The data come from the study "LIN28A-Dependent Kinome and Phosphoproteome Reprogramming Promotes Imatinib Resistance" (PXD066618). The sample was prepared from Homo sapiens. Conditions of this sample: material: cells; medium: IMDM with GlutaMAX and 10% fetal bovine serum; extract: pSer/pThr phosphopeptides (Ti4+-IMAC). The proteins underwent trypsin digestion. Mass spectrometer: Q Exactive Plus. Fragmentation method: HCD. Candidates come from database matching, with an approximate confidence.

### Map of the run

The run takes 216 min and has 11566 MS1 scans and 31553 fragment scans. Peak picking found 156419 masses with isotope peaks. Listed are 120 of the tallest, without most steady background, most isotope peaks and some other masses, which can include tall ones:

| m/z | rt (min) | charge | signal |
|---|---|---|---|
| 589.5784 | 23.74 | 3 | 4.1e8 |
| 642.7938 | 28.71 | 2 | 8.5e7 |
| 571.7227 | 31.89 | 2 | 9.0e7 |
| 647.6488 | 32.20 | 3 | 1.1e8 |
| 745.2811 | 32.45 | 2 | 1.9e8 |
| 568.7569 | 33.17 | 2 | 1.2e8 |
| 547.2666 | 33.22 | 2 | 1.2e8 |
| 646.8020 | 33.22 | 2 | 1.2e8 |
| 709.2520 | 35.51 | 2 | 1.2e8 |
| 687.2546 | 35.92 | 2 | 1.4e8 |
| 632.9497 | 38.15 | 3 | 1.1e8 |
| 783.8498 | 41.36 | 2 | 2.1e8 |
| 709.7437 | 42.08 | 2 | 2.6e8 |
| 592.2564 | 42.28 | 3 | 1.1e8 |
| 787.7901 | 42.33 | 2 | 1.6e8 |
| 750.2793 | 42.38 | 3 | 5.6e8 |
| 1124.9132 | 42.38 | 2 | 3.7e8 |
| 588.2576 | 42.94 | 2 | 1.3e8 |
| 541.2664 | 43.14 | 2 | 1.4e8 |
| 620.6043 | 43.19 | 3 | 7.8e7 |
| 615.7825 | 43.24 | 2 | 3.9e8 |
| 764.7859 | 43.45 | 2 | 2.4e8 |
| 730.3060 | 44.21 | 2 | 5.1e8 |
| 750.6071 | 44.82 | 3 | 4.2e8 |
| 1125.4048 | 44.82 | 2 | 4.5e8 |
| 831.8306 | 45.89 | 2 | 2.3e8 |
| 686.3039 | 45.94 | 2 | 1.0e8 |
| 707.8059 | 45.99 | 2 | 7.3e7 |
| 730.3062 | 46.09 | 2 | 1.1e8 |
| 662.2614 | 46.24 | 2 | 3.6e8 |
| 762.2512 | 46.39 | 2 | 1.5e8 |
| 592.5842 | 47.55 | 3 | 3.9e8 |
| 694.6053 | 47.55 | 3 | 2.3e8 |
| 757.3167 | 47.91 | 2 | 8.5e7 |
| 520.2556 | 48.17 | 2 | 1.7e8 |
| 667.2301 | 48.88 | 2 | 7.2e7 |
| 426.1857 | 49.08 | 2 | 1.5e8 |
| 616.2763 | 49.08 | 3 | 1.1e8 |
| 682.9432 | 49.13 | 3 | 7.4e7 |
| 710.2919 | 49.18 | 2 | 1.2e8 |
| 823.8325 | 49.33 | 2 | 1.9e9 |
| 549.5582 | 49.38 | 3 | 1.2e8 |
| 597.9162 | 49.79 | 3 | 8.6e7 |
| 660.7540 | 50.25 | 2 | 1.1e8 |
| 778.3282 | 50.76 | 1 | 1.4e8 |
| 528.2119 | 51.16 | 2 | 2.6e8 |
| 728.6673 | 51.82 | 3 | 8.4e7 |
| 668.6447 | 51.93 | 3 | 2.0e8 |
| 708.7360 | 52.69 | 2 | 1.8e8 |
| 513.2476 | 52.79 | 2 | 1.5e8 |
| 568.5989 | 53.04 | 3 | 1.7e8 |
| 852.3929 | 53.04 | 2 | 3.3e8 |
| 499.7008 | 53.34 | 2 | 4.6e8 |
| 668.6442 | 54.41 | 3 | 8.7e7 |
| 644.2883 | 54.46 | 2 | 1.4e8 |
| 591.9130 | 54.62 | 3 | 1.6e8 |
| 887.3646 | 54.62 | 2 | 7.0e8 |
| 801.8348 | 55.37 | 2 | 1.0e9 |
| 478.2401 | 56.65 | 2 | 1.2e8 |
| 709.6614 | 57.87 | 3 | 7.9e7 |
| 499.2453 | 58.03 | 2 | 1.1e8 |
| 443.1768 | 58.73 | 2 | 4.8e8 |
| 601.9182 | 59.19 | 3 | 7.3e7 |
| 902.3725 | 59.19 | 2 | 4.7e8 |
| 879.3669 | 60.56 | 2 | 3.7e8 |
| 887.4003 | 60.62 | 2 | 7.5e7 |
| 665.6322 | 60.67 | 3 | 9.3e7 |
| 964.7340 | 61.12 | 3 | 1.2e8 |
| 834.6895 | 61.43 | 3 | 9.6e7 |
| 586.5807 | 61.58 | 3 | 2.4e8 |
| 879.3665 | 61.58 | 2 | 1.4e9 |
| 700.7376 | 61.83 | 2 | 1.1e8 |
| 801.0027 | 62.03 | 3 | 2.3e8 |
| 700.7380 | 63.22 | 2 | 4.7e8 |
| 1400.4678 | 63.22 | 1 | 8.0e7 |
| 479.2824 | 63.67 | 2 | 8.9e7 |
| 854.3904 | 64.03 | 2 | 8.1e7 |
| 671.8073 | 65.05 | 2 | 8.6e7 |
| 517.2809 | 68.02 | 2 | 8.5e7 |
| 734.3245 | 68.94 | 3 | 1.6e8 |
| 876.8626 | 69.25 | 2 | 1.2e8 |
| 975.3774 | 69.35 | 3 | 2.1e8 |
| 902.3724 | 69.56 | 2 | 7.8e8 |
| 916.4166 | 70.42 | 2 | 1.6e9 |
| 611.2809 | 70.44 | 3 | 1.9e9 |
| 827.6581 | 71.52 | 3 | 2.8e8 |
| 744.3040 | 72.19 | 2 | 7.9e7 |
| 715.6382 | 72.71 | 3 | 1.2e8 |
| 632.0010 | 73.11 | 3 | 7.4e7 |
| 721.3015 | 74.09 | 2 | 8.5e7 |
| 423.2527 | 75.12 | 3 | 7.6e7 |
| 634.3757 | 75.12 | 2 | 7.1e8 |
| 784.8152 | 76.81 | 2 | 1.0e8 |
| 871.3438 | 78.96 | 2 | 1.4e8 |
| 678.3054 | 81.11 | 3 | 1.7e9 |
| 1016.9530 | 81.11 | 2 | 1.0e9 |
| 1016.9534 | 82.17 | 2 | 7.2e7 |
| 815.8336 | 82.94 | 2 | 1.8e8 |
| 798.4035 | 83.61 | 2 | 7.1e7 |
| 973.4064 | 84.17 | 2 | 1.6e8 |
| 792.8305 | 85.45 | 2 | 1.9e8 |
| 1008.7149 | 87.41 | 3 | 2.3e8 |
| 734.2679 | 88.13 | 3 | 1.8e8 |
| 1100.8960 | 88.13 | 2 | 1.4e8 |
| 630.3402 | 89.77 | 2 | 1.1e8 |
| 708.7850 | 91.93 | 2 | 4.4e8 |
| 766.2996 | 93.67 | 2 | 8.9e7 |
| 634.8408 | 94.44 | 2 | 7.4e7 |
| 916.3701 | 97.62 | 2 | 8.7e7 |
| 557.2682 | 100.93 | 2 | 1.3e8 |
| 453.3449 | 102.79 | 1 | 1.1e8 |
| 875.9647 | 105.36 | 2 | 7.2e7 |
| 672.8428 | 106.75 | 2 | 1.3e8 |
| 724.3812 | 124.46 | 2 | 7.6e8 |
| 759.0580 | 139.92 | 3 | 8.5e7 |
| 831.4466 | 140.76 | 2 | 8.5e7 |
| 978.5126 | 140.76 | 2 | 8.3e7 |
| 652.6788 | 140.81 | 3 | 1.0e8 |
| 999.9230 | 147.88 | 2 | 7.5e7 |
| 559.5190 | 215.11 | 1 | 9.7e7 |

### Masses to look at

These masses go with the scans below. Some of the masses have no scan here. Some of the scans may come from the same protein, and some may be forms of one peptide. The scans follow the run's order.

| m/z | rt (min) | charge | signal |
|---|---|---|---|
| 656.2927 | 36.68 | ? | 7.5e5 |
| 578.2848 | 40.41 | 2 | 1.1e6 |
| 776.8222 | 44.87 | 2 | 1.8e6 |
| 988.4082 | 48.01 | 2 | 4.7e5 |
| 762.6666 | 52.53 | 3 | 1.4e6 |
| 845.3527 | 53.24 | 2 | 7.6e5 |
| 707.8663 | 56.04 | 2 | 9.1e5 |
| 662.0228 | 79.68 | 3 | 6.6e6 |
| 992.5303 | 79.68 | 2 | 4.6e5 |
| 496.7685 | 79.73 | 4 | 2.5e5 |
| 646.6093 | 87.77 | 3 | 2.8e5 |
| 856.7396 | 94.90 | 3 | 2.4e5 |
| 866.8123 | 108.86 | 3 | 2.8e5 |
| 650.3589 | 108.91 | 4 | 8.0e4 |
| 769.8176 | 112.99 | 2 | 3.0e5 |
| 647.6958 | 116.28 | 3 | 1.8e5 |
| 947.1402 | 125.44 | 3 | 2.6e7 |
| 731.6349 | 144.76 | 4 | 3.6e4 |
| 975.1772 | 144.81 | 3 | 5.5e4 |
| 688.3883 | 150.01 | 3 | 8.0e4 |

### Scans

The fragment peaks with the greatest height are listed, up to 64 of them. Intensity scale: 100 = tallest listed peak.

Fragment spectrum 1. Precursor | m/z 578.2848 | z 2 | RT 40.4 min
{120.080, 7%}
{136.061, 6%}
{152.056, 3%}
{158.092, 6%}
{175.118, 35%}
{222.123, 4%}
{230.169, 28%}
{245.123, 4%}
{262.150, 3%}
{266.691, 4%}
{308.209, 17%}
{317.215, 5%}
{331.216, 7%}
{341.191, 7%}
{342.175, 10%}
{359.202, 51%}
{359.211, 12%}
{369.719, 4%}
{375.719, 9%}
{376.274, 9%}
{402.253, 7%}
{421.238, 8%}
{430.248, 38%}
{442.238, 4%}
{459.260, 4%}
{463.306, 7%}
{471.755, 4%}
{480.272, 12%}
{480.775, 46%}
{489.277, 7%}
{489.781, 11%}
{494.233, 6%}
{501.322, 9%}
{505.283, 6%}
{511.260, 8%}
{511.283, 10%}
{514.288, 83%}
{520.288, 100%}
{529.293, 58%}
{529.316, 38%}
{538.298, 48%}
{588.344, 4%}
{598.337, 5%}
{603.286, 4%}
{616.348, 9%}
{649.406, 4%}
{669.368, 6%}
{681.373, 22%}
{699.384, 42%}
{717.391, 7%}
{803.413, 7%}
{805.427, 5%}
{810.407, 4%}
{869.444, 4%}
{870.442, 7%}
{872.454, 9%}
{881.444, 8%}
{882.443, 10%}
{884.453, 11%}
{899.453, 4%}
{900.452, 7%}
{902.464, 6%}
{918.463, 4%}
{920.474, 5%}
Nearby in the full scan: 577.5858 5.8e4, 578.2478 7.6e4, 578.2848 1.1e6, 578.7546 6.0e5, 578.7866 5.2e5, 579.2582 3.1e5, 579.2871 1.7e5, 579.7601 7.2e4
Potential peptides:
1. (+229.16)-EAVST(+79.97)PSR, high, 99%
Assignments: 158.092 = y1-NH3; 175.118 = y1; 230.169 = whole tag; 245.123 = y2-NH3; 262.150 = y2; 331.216 = a1; 341.191 = y3-H2O; 342.175 = y3-NH3; 359.202 = y3; 359.211 = b1; 402.253 = a2; 430.248 = b2; 442.238 = y4-H3PO4; 501.322 = a3; 529.293 = precursor-H3PO4²⁺; 529.316 = b3; 598.337 = b4-H2O; 616.348 = b4; 699.384 = b5-H3PO4

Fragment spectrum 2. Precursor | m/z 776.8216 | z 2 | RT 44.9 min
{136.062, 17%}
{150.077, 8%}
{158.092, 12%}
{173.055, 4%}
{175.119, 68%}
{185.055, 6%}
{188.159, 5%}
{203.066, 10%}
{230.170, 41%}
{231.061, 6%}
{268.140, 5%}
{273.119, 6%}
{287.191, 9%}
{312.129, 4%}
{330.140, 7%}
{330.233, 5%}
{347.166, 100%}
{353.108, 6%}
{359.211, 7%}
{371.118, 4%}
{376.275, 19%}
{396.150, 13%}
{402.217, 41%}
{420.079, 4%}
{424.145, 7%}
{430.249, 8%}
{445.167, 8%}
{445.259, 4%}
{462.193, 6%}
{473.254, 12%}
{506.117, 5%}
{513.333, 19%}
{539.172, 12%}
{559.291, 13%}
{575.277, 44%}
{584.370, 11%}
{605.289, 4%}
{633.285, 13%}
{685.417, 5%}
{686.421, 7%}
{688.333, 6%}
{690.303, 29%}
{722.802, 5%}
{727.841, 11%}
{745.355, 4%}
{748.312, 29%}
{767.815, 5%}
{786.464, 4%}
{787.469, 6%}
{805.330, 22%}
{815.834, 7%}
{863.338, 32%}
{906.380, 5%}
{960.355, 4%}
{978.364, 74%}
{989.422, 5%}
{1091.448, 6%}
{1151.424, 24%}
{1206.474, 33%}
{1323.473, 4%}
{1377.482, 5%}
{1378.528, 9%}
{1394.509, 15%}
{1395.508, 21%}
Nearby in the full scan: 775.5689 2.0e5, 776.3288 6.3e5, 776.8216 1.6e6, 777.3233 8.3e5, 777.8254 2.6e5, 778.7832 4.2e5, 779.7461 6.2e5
Potential peptides:
1. (+229.16)-GDAC(+57.02)DDDIDGDR, high, 99%
Assignments: 158.092 = y1-NH3; 173.055 = int DG; 175.119 = y1; 203.066 = int DD-CO; 230.170 = whole tag; 231.061 = int DD; 273.119 = y2-NH3; 287.191 = b1; 330.140 = y3-NH3; 347.166 = y3; 402.217 = b2; 445.167 = y4-NH3; 445.259 = a3; 462.193 = y4; 473.254 = b3; 506.117 = int C(+57.02)DDD; 575.277 = y5; 605.289 = a4; 633.285 = b4; 690.303 = y6; 748.312 = b5; 767.815 = precursor-H2O²⁺; 805.330 = y7; 863.338 = b6; 960.355 = b7-H2O; 978.364 = b7; 1091.448 = b8; 1151.424 = y10; 1206.474 = b9; 1378.528 = b11

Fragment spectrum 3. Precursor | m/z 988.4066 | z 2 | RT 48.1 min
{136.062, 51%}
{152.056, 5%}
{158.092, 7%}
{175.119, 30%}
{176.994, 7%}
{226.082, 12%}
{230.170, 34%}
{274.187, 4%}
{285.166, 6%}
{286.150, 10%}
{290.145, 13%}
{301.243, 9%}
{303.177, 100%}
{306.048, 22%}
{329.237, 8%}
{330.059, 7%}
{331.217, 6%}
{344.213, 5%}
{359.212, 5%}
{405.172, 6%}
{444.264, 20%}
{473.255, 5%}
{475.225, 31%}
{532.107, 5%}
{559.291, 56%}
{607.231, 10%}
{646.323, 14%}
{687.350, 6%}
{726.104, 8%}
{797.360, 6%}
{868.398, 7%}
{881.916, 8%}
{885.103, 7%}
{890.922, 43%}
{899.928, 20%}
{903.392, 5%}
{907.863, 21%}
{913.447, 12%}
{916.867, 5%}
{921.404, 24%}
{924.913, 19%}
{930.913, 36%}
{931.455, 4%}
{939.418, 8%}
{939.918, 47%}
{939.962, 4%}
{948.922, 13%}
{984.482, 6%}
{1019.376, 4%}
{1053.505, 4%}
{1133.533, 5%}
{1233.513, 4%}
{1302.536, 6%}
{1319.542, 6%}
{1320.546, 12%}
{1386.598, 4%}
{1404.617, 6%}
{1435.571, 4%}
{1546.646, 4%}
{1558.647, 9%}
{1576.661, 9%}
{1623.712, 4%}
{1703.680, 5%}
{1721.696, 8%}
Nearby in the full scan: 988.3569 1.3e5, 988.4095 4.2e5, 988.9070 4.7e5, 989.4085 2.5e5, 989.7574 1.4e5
Potential peptides:
1. (+229.16)-VDDSPSTS(+79.97)GGSSDGDQR, very low, 35%
2. (+229.16)-VDDSPSTSGGS(+79.97)SDGDQR, very low, 30%
3. (+229.16)-VDDSPSTSGGSS(+79.97)DGDQR, very low, 25%
These differ only in where the modification sits.
Assignments for the leading candidate: 158.092 = y1-NH3; 175.119 = y1; 230.170 = whole tag; 285.166 = y2-H2O; 286.150 = y2-NH3; 301.243 = a1; 303.177 = y2; 329.237 = b1; 444.264 = b2; 475.225 = y4; 559.291 = b3; 646.323 = b4; 913.447 = b7-H2O; 931.455 = b7; 939.418 = precursor-H3PO4²⁺; 1319.542 = y14-H3PO4

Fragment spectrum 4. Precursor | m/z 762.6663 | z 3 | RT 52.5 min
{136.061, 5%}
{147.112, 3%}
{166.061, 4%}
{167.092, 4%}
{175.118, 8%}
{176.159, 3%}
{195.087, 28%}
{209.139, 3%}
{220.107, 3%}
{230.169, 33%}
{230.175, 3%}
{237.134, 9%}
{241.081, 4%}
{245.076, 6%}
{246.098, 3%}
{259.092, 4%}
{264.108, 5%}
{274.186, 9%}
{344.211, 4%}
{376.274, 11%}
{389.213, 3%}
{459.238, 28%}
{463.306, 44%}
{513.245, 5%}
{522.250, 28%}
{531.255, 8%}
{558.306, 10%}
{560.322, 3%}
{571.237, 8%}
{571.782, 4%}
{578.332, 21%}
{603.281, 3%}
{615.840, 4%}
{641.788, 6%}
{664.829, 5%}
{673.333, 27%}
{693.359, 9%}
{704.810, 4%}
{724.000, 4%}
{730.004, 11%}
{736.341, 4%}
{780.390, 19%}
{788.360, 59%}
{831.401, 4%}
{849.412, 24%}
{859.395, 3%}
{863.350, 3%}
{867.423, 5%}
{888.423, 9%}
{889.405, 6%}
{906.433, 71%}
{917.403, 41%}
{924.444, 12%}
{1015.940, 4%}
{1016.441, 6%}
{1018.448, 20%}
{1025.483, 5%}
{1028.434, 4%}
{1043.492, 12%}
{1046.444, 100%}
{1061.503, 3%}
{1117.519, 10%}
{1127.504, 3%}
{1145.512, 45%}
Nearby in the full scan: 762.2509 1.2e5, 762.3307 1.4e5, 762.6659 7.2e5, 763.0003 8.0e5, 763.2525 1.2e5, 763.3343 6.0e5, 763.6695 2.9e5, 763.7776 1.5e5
Potential peptides:
1. (+229.16)-NDVDDEEVHGS(+79.97)SDDSK(+229.16), high, 98%
Assignments: 167.092 = int HG-CO; 195.087 = int HG; 209.139 = int VH-CO; 230.169 = whole tag; 237.134 = int VH; 241.081 = int EE-H2O; 245.076 = int DE; 259.092 = int EE; 344.211 = b1; 376.274 = y1; 459.238 = b2; 463.306 = y2; 522.250 = y8-H3PO4²⁺; 558.306 = b3; 560.322 = y3-H2O; 571.237 = y8²⁺; 571.782 = y9-H3PO4²⁺; 578.332 = y3; 641.788 = b9²⁺; 673.333 = b4; 693.359 = y4; 704.810 = b11-H3PO4²⁺; 730.004 = precursor-H3PO4³⁺; 780.390 = y5; 788.360 = b5; 849.412 = y6-H3PO4; 863.350 = b14-H3PO4²⁺; 889.405 = a6; 906.433 = y7-H3PO4; 917.403 = b6; 1018.448 = a7; 1028.434 = b7-H2O; 1043.492 = y8-H3PO4; 1046.444 = b7; 1117.519 = a8; 1127.504 = b8-H2O; 1145.512 = b8

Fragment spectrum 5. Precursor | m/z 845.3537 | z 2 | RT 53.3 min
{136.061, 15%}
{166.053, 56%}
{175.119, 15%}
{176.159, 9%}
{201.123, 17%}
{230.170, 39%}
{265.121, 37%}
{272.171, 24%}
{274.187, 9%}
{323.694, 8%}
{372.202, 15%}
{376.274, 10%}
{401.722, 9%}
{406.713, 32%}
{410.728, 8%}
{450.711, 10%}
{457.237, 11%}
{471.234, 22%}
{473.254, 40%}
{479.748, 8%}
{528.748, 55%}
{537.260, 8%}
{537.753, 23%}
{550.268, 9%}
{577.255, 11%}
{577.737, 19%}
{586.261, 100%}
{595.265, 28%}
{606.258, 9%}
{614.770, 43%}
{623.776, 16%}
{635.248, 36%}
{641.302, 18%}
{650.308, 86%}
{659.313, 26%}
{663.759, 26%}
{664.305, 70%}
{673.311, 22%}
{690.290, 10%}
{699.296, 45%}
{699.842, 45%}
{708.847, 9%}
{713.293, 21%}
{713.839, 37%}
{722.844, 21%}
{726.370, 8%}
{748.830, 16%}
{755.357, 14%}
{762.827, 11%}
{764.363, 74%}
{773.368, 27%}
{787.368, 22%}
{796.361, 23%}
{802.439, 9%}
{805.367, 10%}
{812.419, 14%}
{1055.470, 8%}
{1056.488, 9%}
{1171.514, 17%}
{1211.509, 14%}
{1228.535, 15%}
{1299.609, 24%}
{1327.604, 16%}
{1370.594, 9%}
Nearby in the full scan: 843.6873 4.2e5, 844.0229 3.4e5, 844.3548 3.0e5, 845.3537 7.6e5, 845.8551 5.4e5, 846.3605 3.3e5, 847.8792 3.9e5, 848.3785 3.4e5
Potential peptides:
1. (+229.16)-AGDRNS(+79.97)EDDGVVM(+15.99), high, 99%
Assignments: 166.053 = y1; 201.123 = y2-CH4SO; 230.170 = whole tag; 265.121 = y2; 406.713 = b6-H3PO4²⁺; 471.234 = b7-H3PO4²⁺; 473.254 = b3; 528.748 = b8-H3PO4²⁺; 577.737 = b8²⁺; 586.261 = b9-H3PO4²⁺; 614.770 = b10-H3PO4²⁺; 635.248 = b9²⁺; 663.759 = b10²⁺; 664.305 = b11-H3PO4²⁺; 713.293 = b11²⁺; 713.839 = b12-H3PO4²⁺; 726.370 = b5-NH3; 762.827 = b12²⁺; 796.361 = precursor-H3PO4²⁺; 812.419 = b6-H3PO4; 1056.488 = b8-H3PO4; 1171.514 = b9-H3PO4; 1228.535 = b10-H3PO4; 1327.604 = b11-H3PO4

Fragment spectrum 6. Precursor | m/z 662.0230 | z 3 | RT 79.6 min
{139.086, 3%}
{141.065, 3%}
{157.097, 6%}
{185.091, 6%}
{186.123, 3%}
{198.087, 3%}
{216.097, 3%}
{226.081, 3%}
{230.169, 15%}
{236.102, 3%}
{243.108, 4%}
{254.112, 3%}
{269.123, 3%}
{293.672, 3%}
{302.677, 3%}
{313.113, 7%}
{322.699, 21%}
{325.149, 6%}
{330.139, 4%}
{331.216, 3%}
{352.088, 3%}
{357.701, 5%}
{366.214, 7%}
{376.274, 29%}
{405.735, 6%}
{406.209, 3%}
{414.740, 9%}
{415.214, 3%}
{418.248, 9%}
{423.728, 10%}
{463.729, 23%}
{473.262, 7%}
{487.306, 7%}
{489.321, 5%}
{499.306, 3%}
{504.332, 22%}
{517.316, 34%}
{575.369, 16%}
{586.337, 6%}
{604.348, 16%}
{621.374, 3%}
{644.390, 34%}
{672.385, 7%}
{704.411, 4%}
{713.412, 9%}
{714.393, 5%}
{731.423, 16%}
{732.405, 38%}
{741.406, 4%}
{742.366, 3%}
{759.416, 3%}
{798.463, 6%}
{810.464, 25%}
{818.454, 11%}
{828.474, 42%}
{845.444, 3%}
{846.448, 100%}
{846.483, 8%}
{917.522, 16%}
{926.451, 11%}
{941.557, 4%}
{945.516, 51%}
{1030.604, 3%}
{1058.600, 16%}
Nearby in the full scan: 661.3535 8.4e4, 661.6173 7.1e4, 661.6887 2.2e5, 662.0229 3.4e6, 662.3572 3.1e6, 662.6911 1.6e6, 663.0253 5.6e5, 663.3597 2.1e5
Potential peptides:
1. (+229.16)-TSVSQNVIPSS(+79.97)AQK(+229.16), high, 98%
Assignments: 157.097 = int PS-CO; 185.091 = int PS; 198.087 = int SQ-H2O; 216.097 = int SQ; 230.169 = whole tag; 243.108 = int QN; 322.699 = y4-H3PO4²⁺; 330.139 = int SQN; 331.216 = b1; 352.088 = int PSS(+79.97); 366.214 = y5-H3PO4²⁺; 376.274 = y1; 414.740 = y6-H3PO4²⁺; 418.248 = b2; 463.729 = y6²⁺; 487.306 = y2-NH3; 489.321 = a3; 499.306 = b3-H2O; 504.332 = y2; 517.316 = b3; 575.369 = y3; 586.337 = b4-H2O; 604.348 = b4; 644.390 = y4-H3PO4; 704.411 = a5; 714.393 = b5-H2O; 731.423 = y5-H3PO4; 732.405 = b5; 742.366 = y4; 818.454 = a6; 828.474 = y6-H3PO4; 846.448 = b6; 917.522 = a7; 926.451 = y6; 941.557 = y7-H3PO4; 945.516 = b7; 1030.604 = a8; 1058.600 = b8

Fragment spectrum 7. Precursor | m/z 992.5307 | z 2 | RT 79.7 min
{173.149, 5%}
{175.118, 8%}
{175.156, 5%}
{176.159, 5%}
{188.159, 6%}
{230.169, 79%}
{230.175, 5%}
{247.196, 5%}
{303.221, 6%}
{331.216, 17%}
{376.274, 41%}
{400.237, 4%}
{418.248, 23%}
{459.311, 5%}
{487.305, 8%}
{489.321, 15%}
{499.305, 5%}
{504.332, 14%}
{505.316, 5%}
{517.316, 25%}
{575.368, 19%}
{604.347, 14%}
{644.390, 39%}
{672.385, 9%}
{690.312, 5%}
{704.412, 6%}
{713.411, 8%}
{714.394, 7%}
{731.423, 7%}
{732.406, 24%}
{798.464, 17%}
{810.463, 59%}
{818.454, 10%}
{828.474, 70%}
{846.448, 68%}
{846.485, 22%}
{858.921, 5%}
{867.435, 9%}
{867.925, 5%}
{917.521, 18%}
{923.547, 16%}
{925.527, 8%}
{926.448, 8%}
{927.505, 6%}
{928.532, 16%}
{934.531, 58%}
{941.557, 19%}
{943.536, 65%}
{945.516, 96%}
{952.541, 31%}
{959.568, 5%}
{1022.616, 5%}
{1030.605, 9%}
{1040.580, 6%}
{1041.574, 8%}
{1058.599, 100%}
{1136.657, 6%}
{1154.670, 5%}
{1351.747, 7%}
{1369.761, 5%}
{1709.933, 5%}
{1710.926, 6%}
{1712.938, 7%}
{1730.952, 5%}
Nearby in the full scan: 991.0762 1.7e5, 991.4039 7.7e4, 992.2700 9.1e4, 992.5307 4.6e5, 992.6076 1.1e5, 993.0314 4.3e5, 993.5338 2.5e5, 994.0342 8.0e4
The same neutral mass as scan 6, at another charge and at about the same time. The peaks in common include that scan's b5, b6, b7, b8, y1, y2, y3 and y6.
Potential peptides:
1. (+229.16)-TSVSQNVIPSS(+79.97)AQK(+229.16), fairly high, 90%
2. (+229.16)-TSVSQNVIPS(+79.97)SAQK(+229.16), very low, 5%
These differ only in where the modification sits.
Assignments for the leading candidate: 230.169 = whole tag; 303.221 = a1; 331.216 = b1; 376.274 = y1; 400.237 = b2-H2O; 418.248 = b2; 487.305 = y2-NH3; 489.321 = a3; 499.305 = b3-H2O; 504.332 = y2; 517.316 = b3; 575.368 = y3; 604.347 = b4; 644.390 = y4-H3PO4; 704.412 = a5; 714.394 = b5-H2O; 731.423 = y5-H3PO4; 732.406 = b5; 818.454 = a6; 828.474 = y6-H3PO4; 846.448 = b6; 917.521 = a7; 926.448 = y6; 927.505 = b7-H2O; 941.557 = y7-H3PO4; 943.536 = precursor-H3PO4²⁺; 945.516 = b7; 1030.605 = a8; 1040.580 = b8-H2O; 1041.574 = b8-NH3; 1058.599 = b8; 1154.670 = y9-H3PO4; 1369.761 = y11-H3PO4

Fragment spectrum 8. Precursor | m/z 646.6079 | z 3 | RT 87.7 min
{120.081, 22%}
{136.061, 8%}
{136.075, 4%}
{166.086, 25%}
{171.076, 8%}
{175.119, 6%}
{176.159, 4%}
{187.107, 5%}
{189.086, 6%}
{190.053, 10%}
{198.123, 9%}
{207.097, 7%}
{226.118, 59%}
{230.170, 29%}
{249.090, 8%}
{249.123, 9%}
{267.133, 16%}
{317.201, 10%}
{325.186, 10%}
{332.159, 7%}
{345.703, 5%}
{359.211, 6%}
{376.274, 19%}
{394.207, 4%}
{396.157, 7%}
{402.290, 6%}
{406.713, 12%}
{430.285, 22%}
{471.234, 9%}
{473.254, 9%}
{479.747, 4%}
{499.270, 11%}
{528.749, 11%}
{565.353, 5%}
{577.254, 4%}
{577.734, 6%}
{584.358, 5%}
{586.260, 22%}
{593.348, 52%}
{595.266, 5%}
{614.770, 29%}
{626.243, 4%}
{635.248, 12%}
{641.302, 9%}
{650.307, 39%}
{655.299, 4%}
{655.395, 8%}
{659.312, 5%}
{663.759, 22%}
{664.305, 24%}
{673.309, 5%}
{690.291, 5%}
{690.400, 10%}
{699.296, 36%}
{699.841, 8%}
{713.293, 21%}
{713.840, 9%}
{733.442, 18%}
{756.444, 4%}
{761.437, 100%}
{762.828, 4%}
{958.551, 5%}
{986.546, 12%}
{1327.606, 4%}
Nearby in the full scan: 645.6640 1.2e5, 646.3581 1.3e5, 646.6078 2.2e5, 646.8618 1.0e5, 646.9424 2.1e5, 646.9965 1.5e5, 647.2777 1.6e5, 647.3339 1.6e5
Compared with scan 5, this peptide measures about 248.11 Da heavier. Recurring here: scan 5's b3, b8²⁺, b9²⁺, b10²⁺, b11²⁺ and b12²⁺.
Potential peptides:
1. (+229.16)-AGDRNS(+79.97)EDDGVVM(+15.99)TF, high, 99%
Assignments: 120.081 = imm F; 166.086 = y1; 230.170 = whole tag; 249.123 = y2-H2O; 267.133 = y2; 396.157 = y3-H2O; 406.713 = b6-H3PO4²⁺; 471.234 = b7-H3PO4²⁺; 473.254 = b3; 528.749 = b8-H3PO4²⁺; 577.734 = b8²⁺; 586.260 = b9-H3PO4²⁺; 614.770 = b10-H3PO4²⁺; 626.243 = b9-H2O²⁺; 635.248 = b9²⁺; 663.759 = b10²⁺; 664.305 = b11-H3PO4²⁺; 713.293 = b11²⁺; 713.840 = b12-H3PO4²⁺; 762.828 = b12²⁺; 1327.606 = b11-H3PO4

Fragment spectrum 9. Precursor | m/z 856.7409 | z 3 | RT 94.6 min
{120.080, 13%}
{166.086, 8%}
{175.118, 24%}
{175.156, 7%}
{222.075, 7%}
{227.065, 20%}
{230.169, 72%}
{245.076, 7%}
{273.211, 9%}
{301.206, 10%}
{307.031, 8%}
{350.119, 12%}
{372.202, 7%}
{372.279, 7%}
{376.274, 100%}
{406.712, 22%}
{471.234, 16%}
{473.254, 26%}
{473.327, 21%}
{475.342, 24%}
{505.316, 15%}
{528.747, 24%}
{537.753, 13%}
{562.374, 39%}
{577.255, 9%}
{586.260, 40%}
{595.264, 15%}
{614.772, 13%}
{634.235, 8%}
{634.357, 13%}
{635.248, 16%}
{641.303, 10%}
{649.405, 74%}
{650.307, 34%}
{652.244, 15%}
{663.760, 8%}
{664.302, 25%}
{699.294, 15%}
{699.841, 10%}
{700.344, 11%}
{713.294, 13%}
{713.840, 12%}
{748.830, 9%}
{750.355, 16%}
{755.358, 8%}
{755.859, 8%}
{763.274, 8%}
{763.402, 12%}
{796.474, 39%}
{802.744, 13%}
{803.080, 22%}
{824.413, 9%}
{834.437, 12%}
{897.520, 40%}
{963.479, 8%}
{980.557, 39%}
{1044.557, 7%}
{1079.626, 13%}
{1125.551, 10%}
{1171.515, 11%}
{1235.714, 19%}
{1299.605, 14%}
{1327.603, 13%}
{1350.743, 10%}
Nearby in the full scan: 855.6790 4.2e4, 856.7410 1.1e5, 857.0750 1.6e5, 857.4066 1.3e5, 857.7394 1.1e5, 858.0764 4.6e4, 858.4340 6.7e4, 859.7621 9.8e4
Against scan 8, this peptide measures about 630.40 Da heavier. Recurring here: that scan's b3, b9²⁺, b10²⁺ and b11²⁺. Shifted by that mass: scan 8's y1 to 796.474 (y5 here), y2 to 897.520 (y6 here).
Potential peptides:
1. (+229.16)-AGDRNS(+79.97)EDDGVVM(+15.99)TFSSVK(+229.16), high, 99%
Assignments: 120.080 = imm F; 227.065 = int ED-H2O; 230.169 = whole tag; 245.076 = int ED; 273.211 = a1; 301.206 = b1; 372.202 = b5²⁺; 376.274 = y1; 406.712 = b6-H3PO4²⁺; 471.234 = b7-H3PO4²⁺; 473.254 = b3; 475.342 = y2; 528.747 = b8-H3PO4²⁺; 562.374 = y3; 586.260 = b9-H3PO4²⁺; 614.772 = b10-H3PO4²⁺; 635.248 = b9²⁺; 649.405 = y4; 663.760 = b10²⁺; 664.302 = b11-H3PO4²⁺; 713.294 = b11²⁺; 713.840 = b12-H3PO4²⁺; 796.474 = y5; 897.520 = y6; 980.557 = y7-CH4SO; 1044.557 = y7; 1079.626 = y8-CH4SO; 1171.515 = b9-H3PO4; 1235.714 = y10-CH4SO; 1327.603 = b11-H3PO4; 1350.743 = y11-CH4SO

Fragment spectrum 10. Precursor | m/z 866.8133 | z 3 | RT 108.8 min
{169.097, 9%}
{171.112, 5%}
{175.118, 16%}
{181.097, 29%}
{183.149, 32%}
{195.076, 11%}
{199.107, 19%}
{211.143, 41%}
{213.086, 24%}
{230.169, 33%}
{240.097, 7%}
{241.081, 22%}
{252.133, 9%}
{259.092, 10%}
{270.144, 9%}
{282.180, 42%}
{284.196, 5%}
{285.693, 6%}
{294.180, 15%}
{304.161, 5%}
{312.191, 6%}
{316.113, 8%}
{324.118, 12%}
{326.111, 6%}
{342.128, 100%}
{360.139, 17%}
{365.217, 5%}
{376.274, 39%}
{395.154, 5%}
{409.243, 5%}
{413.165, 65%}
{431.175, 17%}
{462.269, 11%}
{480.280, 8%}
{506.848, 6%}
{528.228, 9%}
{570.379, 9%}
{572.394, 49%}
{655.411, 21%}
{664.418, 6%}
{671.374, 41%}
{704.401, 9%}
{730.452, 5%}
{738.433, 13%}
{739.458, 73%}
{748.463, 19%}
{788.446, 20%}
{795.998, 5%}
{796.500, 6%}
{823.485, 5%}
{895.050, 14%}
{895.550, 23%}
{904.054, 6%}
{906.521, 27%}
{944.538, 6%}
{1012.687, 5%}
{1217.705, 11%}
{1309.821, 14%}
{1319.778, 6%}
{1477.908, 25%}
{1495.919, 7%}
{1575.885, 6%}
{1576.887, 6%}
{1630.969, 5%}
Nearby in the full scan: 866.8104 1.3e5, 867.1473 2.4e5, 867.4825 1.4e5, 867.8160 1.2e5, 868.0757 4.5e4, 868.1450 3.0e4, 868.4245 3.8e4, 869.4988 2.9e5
Potential peptides:
1. (+42.01)-SETAPLAPTIPAPAEK(+229.16)T(+79.97)PVK(+229.16), high, 99%
Assignments: 169.097 = int AP; 171.112 = int PT-CO; 181.097 = int PT-H2O; 183.149 = int PL-CO; 199.107 = int PT; 211.143 = int PL; 230.169 = whole tag; 241.081 = b2-H2O; 252.133 = int TAP-H2O; 259.092 = b2; 270.144 = int TAP; 282.180 = int APL; 294.180 = int PTI-H2O; 312.191 = int PTI; 342.128 = b3-H2O; 360.139 = b3; 376.274 = y1; 409.243 = int PTIP; 413.165 = b4-H2O; 431.175 = b4; 480.280 = int PLAPT; 506.848 = y5-H3PO4²⁺; 528.228 = b5; 572.394 = y3; 655.411 = y8-H3PO4²⁺; 704.401 = y8²⁺; 739.458 = y10-H3PO4²⁺; 788.446 = y10²⁺; 795.998 = y11-H3PO4²⁺; 796.500 = y11-H3PO4²⁺ 13C; 823.485 = int PAPAEK(+229.16); 895.050 = y13-H3PO4²⁺; 895.550 = y13-H3PO4²⁺ 13C; 1012.687 = y5-H3PO4; 1309.821 = y8-H3PO4; 1477.908 = y10-H3PO4; 1575.885 = y10; 1576.887 = y10 13C

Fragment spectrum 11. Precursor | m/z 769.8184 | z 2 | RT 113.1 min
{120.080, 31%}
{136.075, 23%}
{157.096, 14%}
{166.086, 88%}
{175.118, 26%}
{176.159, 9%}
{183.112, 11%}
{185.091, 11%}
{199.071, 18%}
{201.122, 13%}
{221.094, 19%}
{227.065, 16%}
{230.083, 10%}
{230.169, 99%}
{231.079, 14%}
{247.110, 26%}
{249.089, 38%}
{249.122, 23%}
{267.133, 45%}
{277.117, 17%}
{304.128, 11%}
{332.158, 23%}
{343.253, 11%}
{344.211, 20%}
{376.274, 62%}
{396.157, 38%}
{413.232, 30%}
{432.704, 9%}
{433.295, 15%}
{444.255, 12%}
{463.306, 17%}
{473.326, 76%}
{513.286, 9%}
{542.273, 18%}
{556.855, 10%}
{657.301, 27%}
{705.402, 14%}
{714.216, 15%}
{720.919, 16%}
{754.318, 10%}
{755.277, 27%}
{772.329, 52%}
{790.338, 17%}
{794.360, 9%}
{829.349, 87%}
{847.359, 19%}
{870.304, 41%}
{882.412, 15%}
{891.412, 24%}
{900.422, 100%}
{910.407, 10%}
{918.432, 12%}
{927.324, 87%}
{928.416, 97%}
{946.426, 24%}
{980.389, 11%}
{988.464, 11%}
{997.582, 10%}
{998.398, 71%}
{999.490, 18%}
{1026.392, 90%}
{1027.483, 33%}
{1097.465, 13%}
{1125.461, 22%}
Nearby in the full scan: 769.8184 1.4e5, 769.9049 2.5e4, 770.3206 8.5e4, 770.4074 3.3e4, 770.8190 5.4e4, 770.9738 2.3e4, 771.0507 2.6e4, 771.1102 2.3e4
Potential peptides:
1. (+229.16)-NS(+79.97)EDDGVVM(+15.99)TF, high, 99%
Assignments: 120.080 = imm F; 157.096 = int GV; 166.086 = y1; 221.094 = int M(+15.99)T-CO; 230.169 = whole tag; 231.079 = int M(+15.99)T-H2O; 247.110 = int VM(+15.99); 249.089 = int M(+15.99)T; 249.122 = y2-H2O; 267.133 = y2; 344.211 = b1; 396.157 = y3-H2O; 413.232 = b2-H3PO4; 542.273 = b3-H3PO4; 657.301 = b4-H3PO4; 755.277 = b4; 772.329 = b5-H3PO4; 829.349 = b6-H3PO4; 870.304 = b5; 927.324 = b6; 928.416 = b7-H3PO4; 998.398 = a7; 1026.392 = b7; 1027.483 = b8-H3PO4; 1097.465 = a8; 1125.461 = b8

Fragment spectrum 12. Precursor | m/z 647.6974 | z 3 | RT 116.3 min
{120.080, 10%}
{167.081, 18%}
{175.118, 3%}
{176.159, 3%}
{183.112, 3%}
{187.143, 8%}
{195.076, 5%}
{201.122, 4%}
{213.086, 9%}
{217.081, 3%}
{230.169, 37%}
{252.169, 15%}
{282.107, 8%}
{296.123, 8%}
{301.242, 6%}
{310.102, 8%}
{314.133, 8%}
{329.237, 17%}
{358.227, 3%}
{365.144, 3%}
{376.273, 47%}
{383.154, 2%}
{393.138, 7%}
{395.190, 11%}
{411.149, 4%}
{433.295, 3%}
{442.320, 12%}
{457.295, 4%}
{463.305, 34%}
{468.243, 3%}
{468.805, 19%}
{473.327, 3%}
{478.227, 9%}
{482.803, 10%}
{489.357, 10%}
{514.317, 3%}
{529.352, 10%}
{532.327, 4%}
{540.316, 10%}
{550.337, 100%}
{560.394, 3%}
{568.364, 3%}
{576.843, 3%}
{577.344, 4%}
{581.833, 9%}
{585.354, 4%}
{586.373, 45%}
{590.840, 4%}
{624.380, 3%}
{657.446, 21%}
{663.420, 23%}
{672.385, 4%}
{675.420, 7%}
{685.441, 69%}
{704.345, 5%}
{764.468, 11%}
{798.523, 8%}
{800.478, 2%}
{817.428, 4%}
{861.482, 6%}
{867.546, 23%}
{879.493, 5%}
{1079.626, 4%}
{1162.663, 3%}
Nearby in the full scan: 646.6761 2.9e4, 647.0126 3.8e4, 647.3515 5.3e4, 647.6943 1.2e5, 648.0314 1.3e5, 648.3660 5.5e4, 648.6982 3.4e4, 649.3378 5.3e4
Potential peptides:
1. (+229.16)-VISGVLS(+79.97)PDTISSK(+229.16), high, 99%
Assignments: 183.112 = int IS-H2O; 201.122 = int IS; 213.086 = int PD; 217.081 = int DT; 230.169 = whole tag; 296.123 = int PDT-H2O; 301.242 = a1; 314.133 = int PDT; 329.237 = b1; 376.273 = y1; 442.320 = b2; 463.305 = y2; 529.352 = b3; 532.327 = y3-H2O; 550.337 = y3; 568.364 = b4-H2O; 586.373 = b4; 657.446 = a5; 663.420 = y4; 685.441 = b5; 764.468 = y5; 798.523 = b6; 861.482 = y6-H2O; 867.546 = b7-H3PO4; 879.493 = y6; 1079.626 = b9-H3PO4

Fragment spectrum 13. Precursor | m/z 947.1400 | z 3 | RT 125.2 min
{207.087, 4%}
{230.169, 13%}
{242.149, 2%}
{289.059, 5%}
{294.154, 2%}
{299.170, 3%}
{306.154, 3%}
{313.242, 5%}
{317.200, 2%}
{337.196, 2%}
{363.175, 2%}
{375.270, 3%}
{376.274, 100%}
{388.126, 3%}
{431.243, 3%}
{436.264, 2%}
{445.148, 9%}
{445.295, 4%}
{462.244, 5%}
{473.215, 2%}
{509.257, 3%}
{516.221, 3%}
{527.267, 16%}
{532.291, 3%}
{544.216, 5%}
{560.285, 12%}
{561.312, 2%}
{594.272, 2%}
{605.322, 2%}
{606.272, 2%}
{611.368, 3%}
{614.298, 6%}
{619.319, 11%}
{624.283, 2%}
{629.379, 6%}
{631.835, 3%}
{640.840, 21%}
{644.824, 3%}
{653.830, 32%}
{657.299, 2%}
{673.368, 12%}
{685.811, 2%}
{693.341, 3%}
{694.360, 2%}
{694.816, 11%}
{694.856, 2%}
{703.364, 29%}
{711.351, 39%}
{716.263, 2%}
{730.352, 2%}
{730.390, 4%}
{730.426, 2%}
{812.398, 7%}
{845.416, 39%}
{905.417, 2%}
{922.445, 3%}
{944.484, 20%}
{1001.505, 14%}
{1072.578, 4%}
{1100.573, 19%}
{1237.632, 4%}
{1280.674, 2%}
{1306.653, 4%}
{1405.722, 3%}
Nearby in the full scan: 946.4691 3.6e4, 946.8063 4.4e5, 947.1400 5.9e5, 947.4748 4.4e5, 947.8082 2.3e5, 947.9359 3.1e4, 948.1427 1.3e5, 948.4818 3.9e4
Potential peptides: no peptide assigned

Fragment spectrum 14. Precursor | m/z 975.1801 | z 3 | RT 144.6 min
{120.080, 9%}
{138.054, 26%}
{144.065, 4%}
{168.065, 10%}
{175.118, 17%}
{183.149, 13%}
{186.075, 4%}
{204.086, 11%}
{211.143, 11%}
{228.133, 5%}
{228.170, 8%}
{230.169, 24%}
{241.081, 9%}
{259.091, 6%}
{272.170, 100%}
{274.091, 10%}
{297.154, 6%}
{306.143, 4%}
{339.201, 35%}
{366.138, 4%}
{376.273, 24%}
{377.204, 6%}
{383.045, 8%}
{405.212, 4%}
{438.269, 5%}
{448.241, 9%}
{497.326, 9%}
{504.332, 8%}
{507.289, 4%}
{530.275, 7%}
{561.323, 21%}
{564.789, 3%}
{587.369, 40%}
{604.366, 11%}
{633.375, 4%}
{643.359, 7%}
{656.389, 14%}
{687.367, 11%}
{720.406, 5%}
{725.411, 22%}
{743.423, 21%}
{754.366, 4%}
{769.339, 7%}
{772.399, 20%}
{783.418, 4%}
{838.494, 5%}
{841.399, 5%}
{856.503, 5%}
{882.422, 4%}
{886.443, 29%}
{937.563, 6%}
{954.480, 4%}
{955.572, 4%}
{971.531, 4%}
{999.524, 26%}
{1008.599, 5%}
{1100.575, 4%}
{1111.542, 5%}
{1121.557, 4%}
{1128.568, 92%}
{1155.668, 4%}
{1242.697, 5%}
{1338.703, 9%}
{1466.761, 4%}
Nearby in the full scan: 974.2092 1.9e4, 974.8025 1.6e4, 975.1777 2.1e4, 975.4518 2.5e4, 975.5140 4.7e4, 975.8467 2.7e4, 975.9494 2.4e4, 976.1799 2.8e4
Potential peptides:
1. (+229.16)-GENLENIEPLQVSFAVLSS(+79.97)PNK(+229.16), high, 99%
Assignments: 120.080 = imm F; 183.149 = int PL-CO; 211.143 = int PL; 228.133 = int NL; 230.169 = whole tag; 306.143 = int SFA; 339.201 = int PLQ; 376.273 = y1; 405.212 = int VSFA; 438.269 = int PLQV; 530.275 = b3; 587.369 = y3; 643.359 = b4; 656.389 = y4-H3PO4; 743.423 = y5-H3PO4; 754.366 = y4; 772.399 = b5; 841.399 = y5; 856.503 = y6-H3PO4; 886.443 = b6; 954.480 = y6; 955.572 = y7-H3PO4; 971.531 = a7; 999.524 = b7; 1100.575 = a8; 1111.542 = b8-NH3; 1128.568 = b8; 1338.703 = b10; 1466.761 = b11

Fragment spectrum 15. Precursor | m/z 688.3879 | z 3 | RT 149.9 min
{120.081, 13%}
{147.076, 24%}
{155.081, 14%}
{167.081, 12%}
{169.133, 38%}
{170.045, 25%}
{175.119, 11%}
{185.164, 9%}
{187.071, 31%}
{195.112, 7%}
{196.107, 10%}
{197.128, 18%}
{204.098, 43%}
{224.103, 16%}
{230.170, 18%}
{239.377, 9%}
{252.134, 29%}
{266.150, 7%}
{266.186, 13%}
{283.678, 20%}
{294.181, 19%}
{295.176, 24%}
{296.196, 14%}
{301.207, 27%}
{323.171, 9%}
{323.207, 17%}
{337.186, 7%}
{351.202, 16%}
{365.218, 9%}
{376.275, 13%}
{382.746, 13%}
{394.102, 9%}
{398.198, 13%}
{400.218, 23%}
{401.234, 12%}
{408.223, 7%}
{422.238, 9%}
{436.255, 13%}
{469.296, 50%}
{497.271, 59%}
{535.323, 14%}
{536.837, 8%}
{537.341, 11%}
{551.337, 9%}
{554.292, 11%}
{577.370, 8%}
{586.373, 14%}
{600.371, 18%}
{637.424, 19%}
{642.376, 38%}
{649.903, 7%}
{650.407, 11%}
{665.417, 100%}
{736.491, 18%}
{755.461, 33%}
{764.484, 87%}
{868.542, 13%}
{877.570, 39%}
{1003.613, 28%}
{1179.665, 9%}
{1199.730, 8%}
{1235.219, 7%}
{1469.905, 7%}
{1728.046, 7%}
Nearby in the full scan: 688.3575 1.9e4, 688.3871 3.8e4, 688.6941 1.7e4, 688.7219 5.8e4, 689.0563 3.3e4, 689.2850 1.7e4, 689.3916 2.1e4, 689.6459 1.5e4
Potential peptides:
1. (+229.16)-APAPVVLGS(+79.97)PVVLGPPVGQ, high, 99%
Assignments: 147.076 = y1; 155.081 = int GP; 169.133 = int PV-CO; 187.071 = y2-NH3; 195.112 = int PP; 197.128 = int PV; 204.098 = y2; 230.170 = whole tag; 252.134 = int GPP; 266.150 = int PAP; 294.181 = int PPV; 296.196 = int PVV; 301.207 = b1; 351.202 = int GPPV; 365.218 = int PAPV; 400.218 = y4; 469.296 = b3; 497.271 = y5; 554.292 = y6; 577.370 = int PAPVVL; 637.424 = a5; 665.417 = b5; 736.491 = a6; 764.484 = b6; 877.570 = b7; 1003.613 = b9-H3PO4; 1199.730 = b11-H3PO4

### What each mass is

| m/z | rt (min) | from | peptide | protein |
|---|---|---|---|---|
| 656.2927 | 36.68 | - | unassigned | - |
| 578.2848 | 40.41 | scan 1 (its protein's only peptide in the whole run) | (+229.16)-EAVST(+79.97)PSR | CCDC50 (rests on one peptide) |
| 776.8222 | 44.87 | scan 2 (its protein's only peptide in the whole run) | (+229.16)-GDAC(+57.02)DDDIDGDR | COMP (rests on one peptide) |
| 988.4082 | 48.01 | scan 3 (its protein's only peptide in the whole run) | (+229.16)-VDDSPSTS(+79.97)GGSSDGDQR (site uncertain) | UBE2E2 (rests on one peptide) |
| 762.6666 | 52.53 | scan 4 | (+229.16)-NDVDDEEVHGS(+79.97)SDDSK(+229.16) | CENPC |
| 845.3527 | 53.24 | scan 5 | (+229.16)-AGDRNS(+79.97)EDDGVVM(+15.99) | AATF |
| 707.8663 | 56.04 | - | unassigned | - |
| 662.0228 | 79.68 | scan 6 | (+229.16)-TSVSQNVIPSS(+79.97)AQK(+229.16) | CENPC |
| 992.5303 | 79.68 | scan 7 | (+229.16)-TSVSQNVIPSS(+79.97)AQK(+229.16) (site uncertain) | CENPC |
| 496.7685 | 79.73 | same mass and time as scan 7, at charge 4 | (+229.16)-TSVSQNVIPSS(+79.97)AQK(+229.16) (site uncertain) | CENPC |
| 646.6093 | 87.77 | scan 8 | (+229.16)-AGDRNS(+79.97)EDDGVVM(+15.99)TF | AATF |
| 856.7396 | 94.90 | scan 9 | (+229.16)-AGDRNS(+79.97)EDDGVVM(+15.99)TFSSVK(+229.16) | AATF |
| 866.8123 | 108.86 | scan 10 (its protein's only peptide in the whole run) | (+42.01)-SETAPLAPTIPAPAEK(+229.16)T(+79.97)PVK(+229.16) | H1-3 (rests on one peptide) |
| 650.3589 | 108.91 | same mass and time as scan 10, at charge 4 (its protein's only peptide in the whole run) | (+42.01)-SETAPLAPTIPAPAEK(+229.16)T(+79.97)PVK(+229.16) | H1-3 (rests on one peptide) |
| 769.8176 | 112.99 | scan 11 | (+229.16)-NS(+79.97)EDDGVVM(+15.99)TF | AATF |
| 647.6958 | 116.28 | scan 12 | (+229.16)-VISGVLS(+79.97)PDTISSK(+229.16) | CENPC |
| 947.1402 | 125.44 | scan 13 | unassigned | - |
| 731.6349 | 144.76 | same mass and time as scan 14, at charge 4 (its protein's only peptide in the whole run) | (+229.16)-GENLENIEPLQVSFAVLSS(+79.97)PNK(+229.16) | CDCA2 (rests on one peptide) |
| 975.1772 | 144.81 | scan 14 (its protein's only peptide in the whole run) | (+229.16)-GENLENIEPLQVSFAVLSS(+79.97)PNK(+229.16) | CDCA2 (rests on one peptide) |
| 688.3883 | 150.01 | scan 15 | (+229.16)-APAPVVLGS(+79.97)PVVLGPPVGQ | ZNF574 |

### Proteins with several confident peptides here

- Scans 4, 6, 7 and 12: 3 peptides of Centromere protein C (CENPC, Q03188). These scans cover residues 167-180, 699-714 and 767-780 of its 943 residues.
- Scans 5, 8, 9 and 11: 4 peptides of Protein AATF (AATF, Q9NY61). These scans cover residues 198-216 of its 560 residues.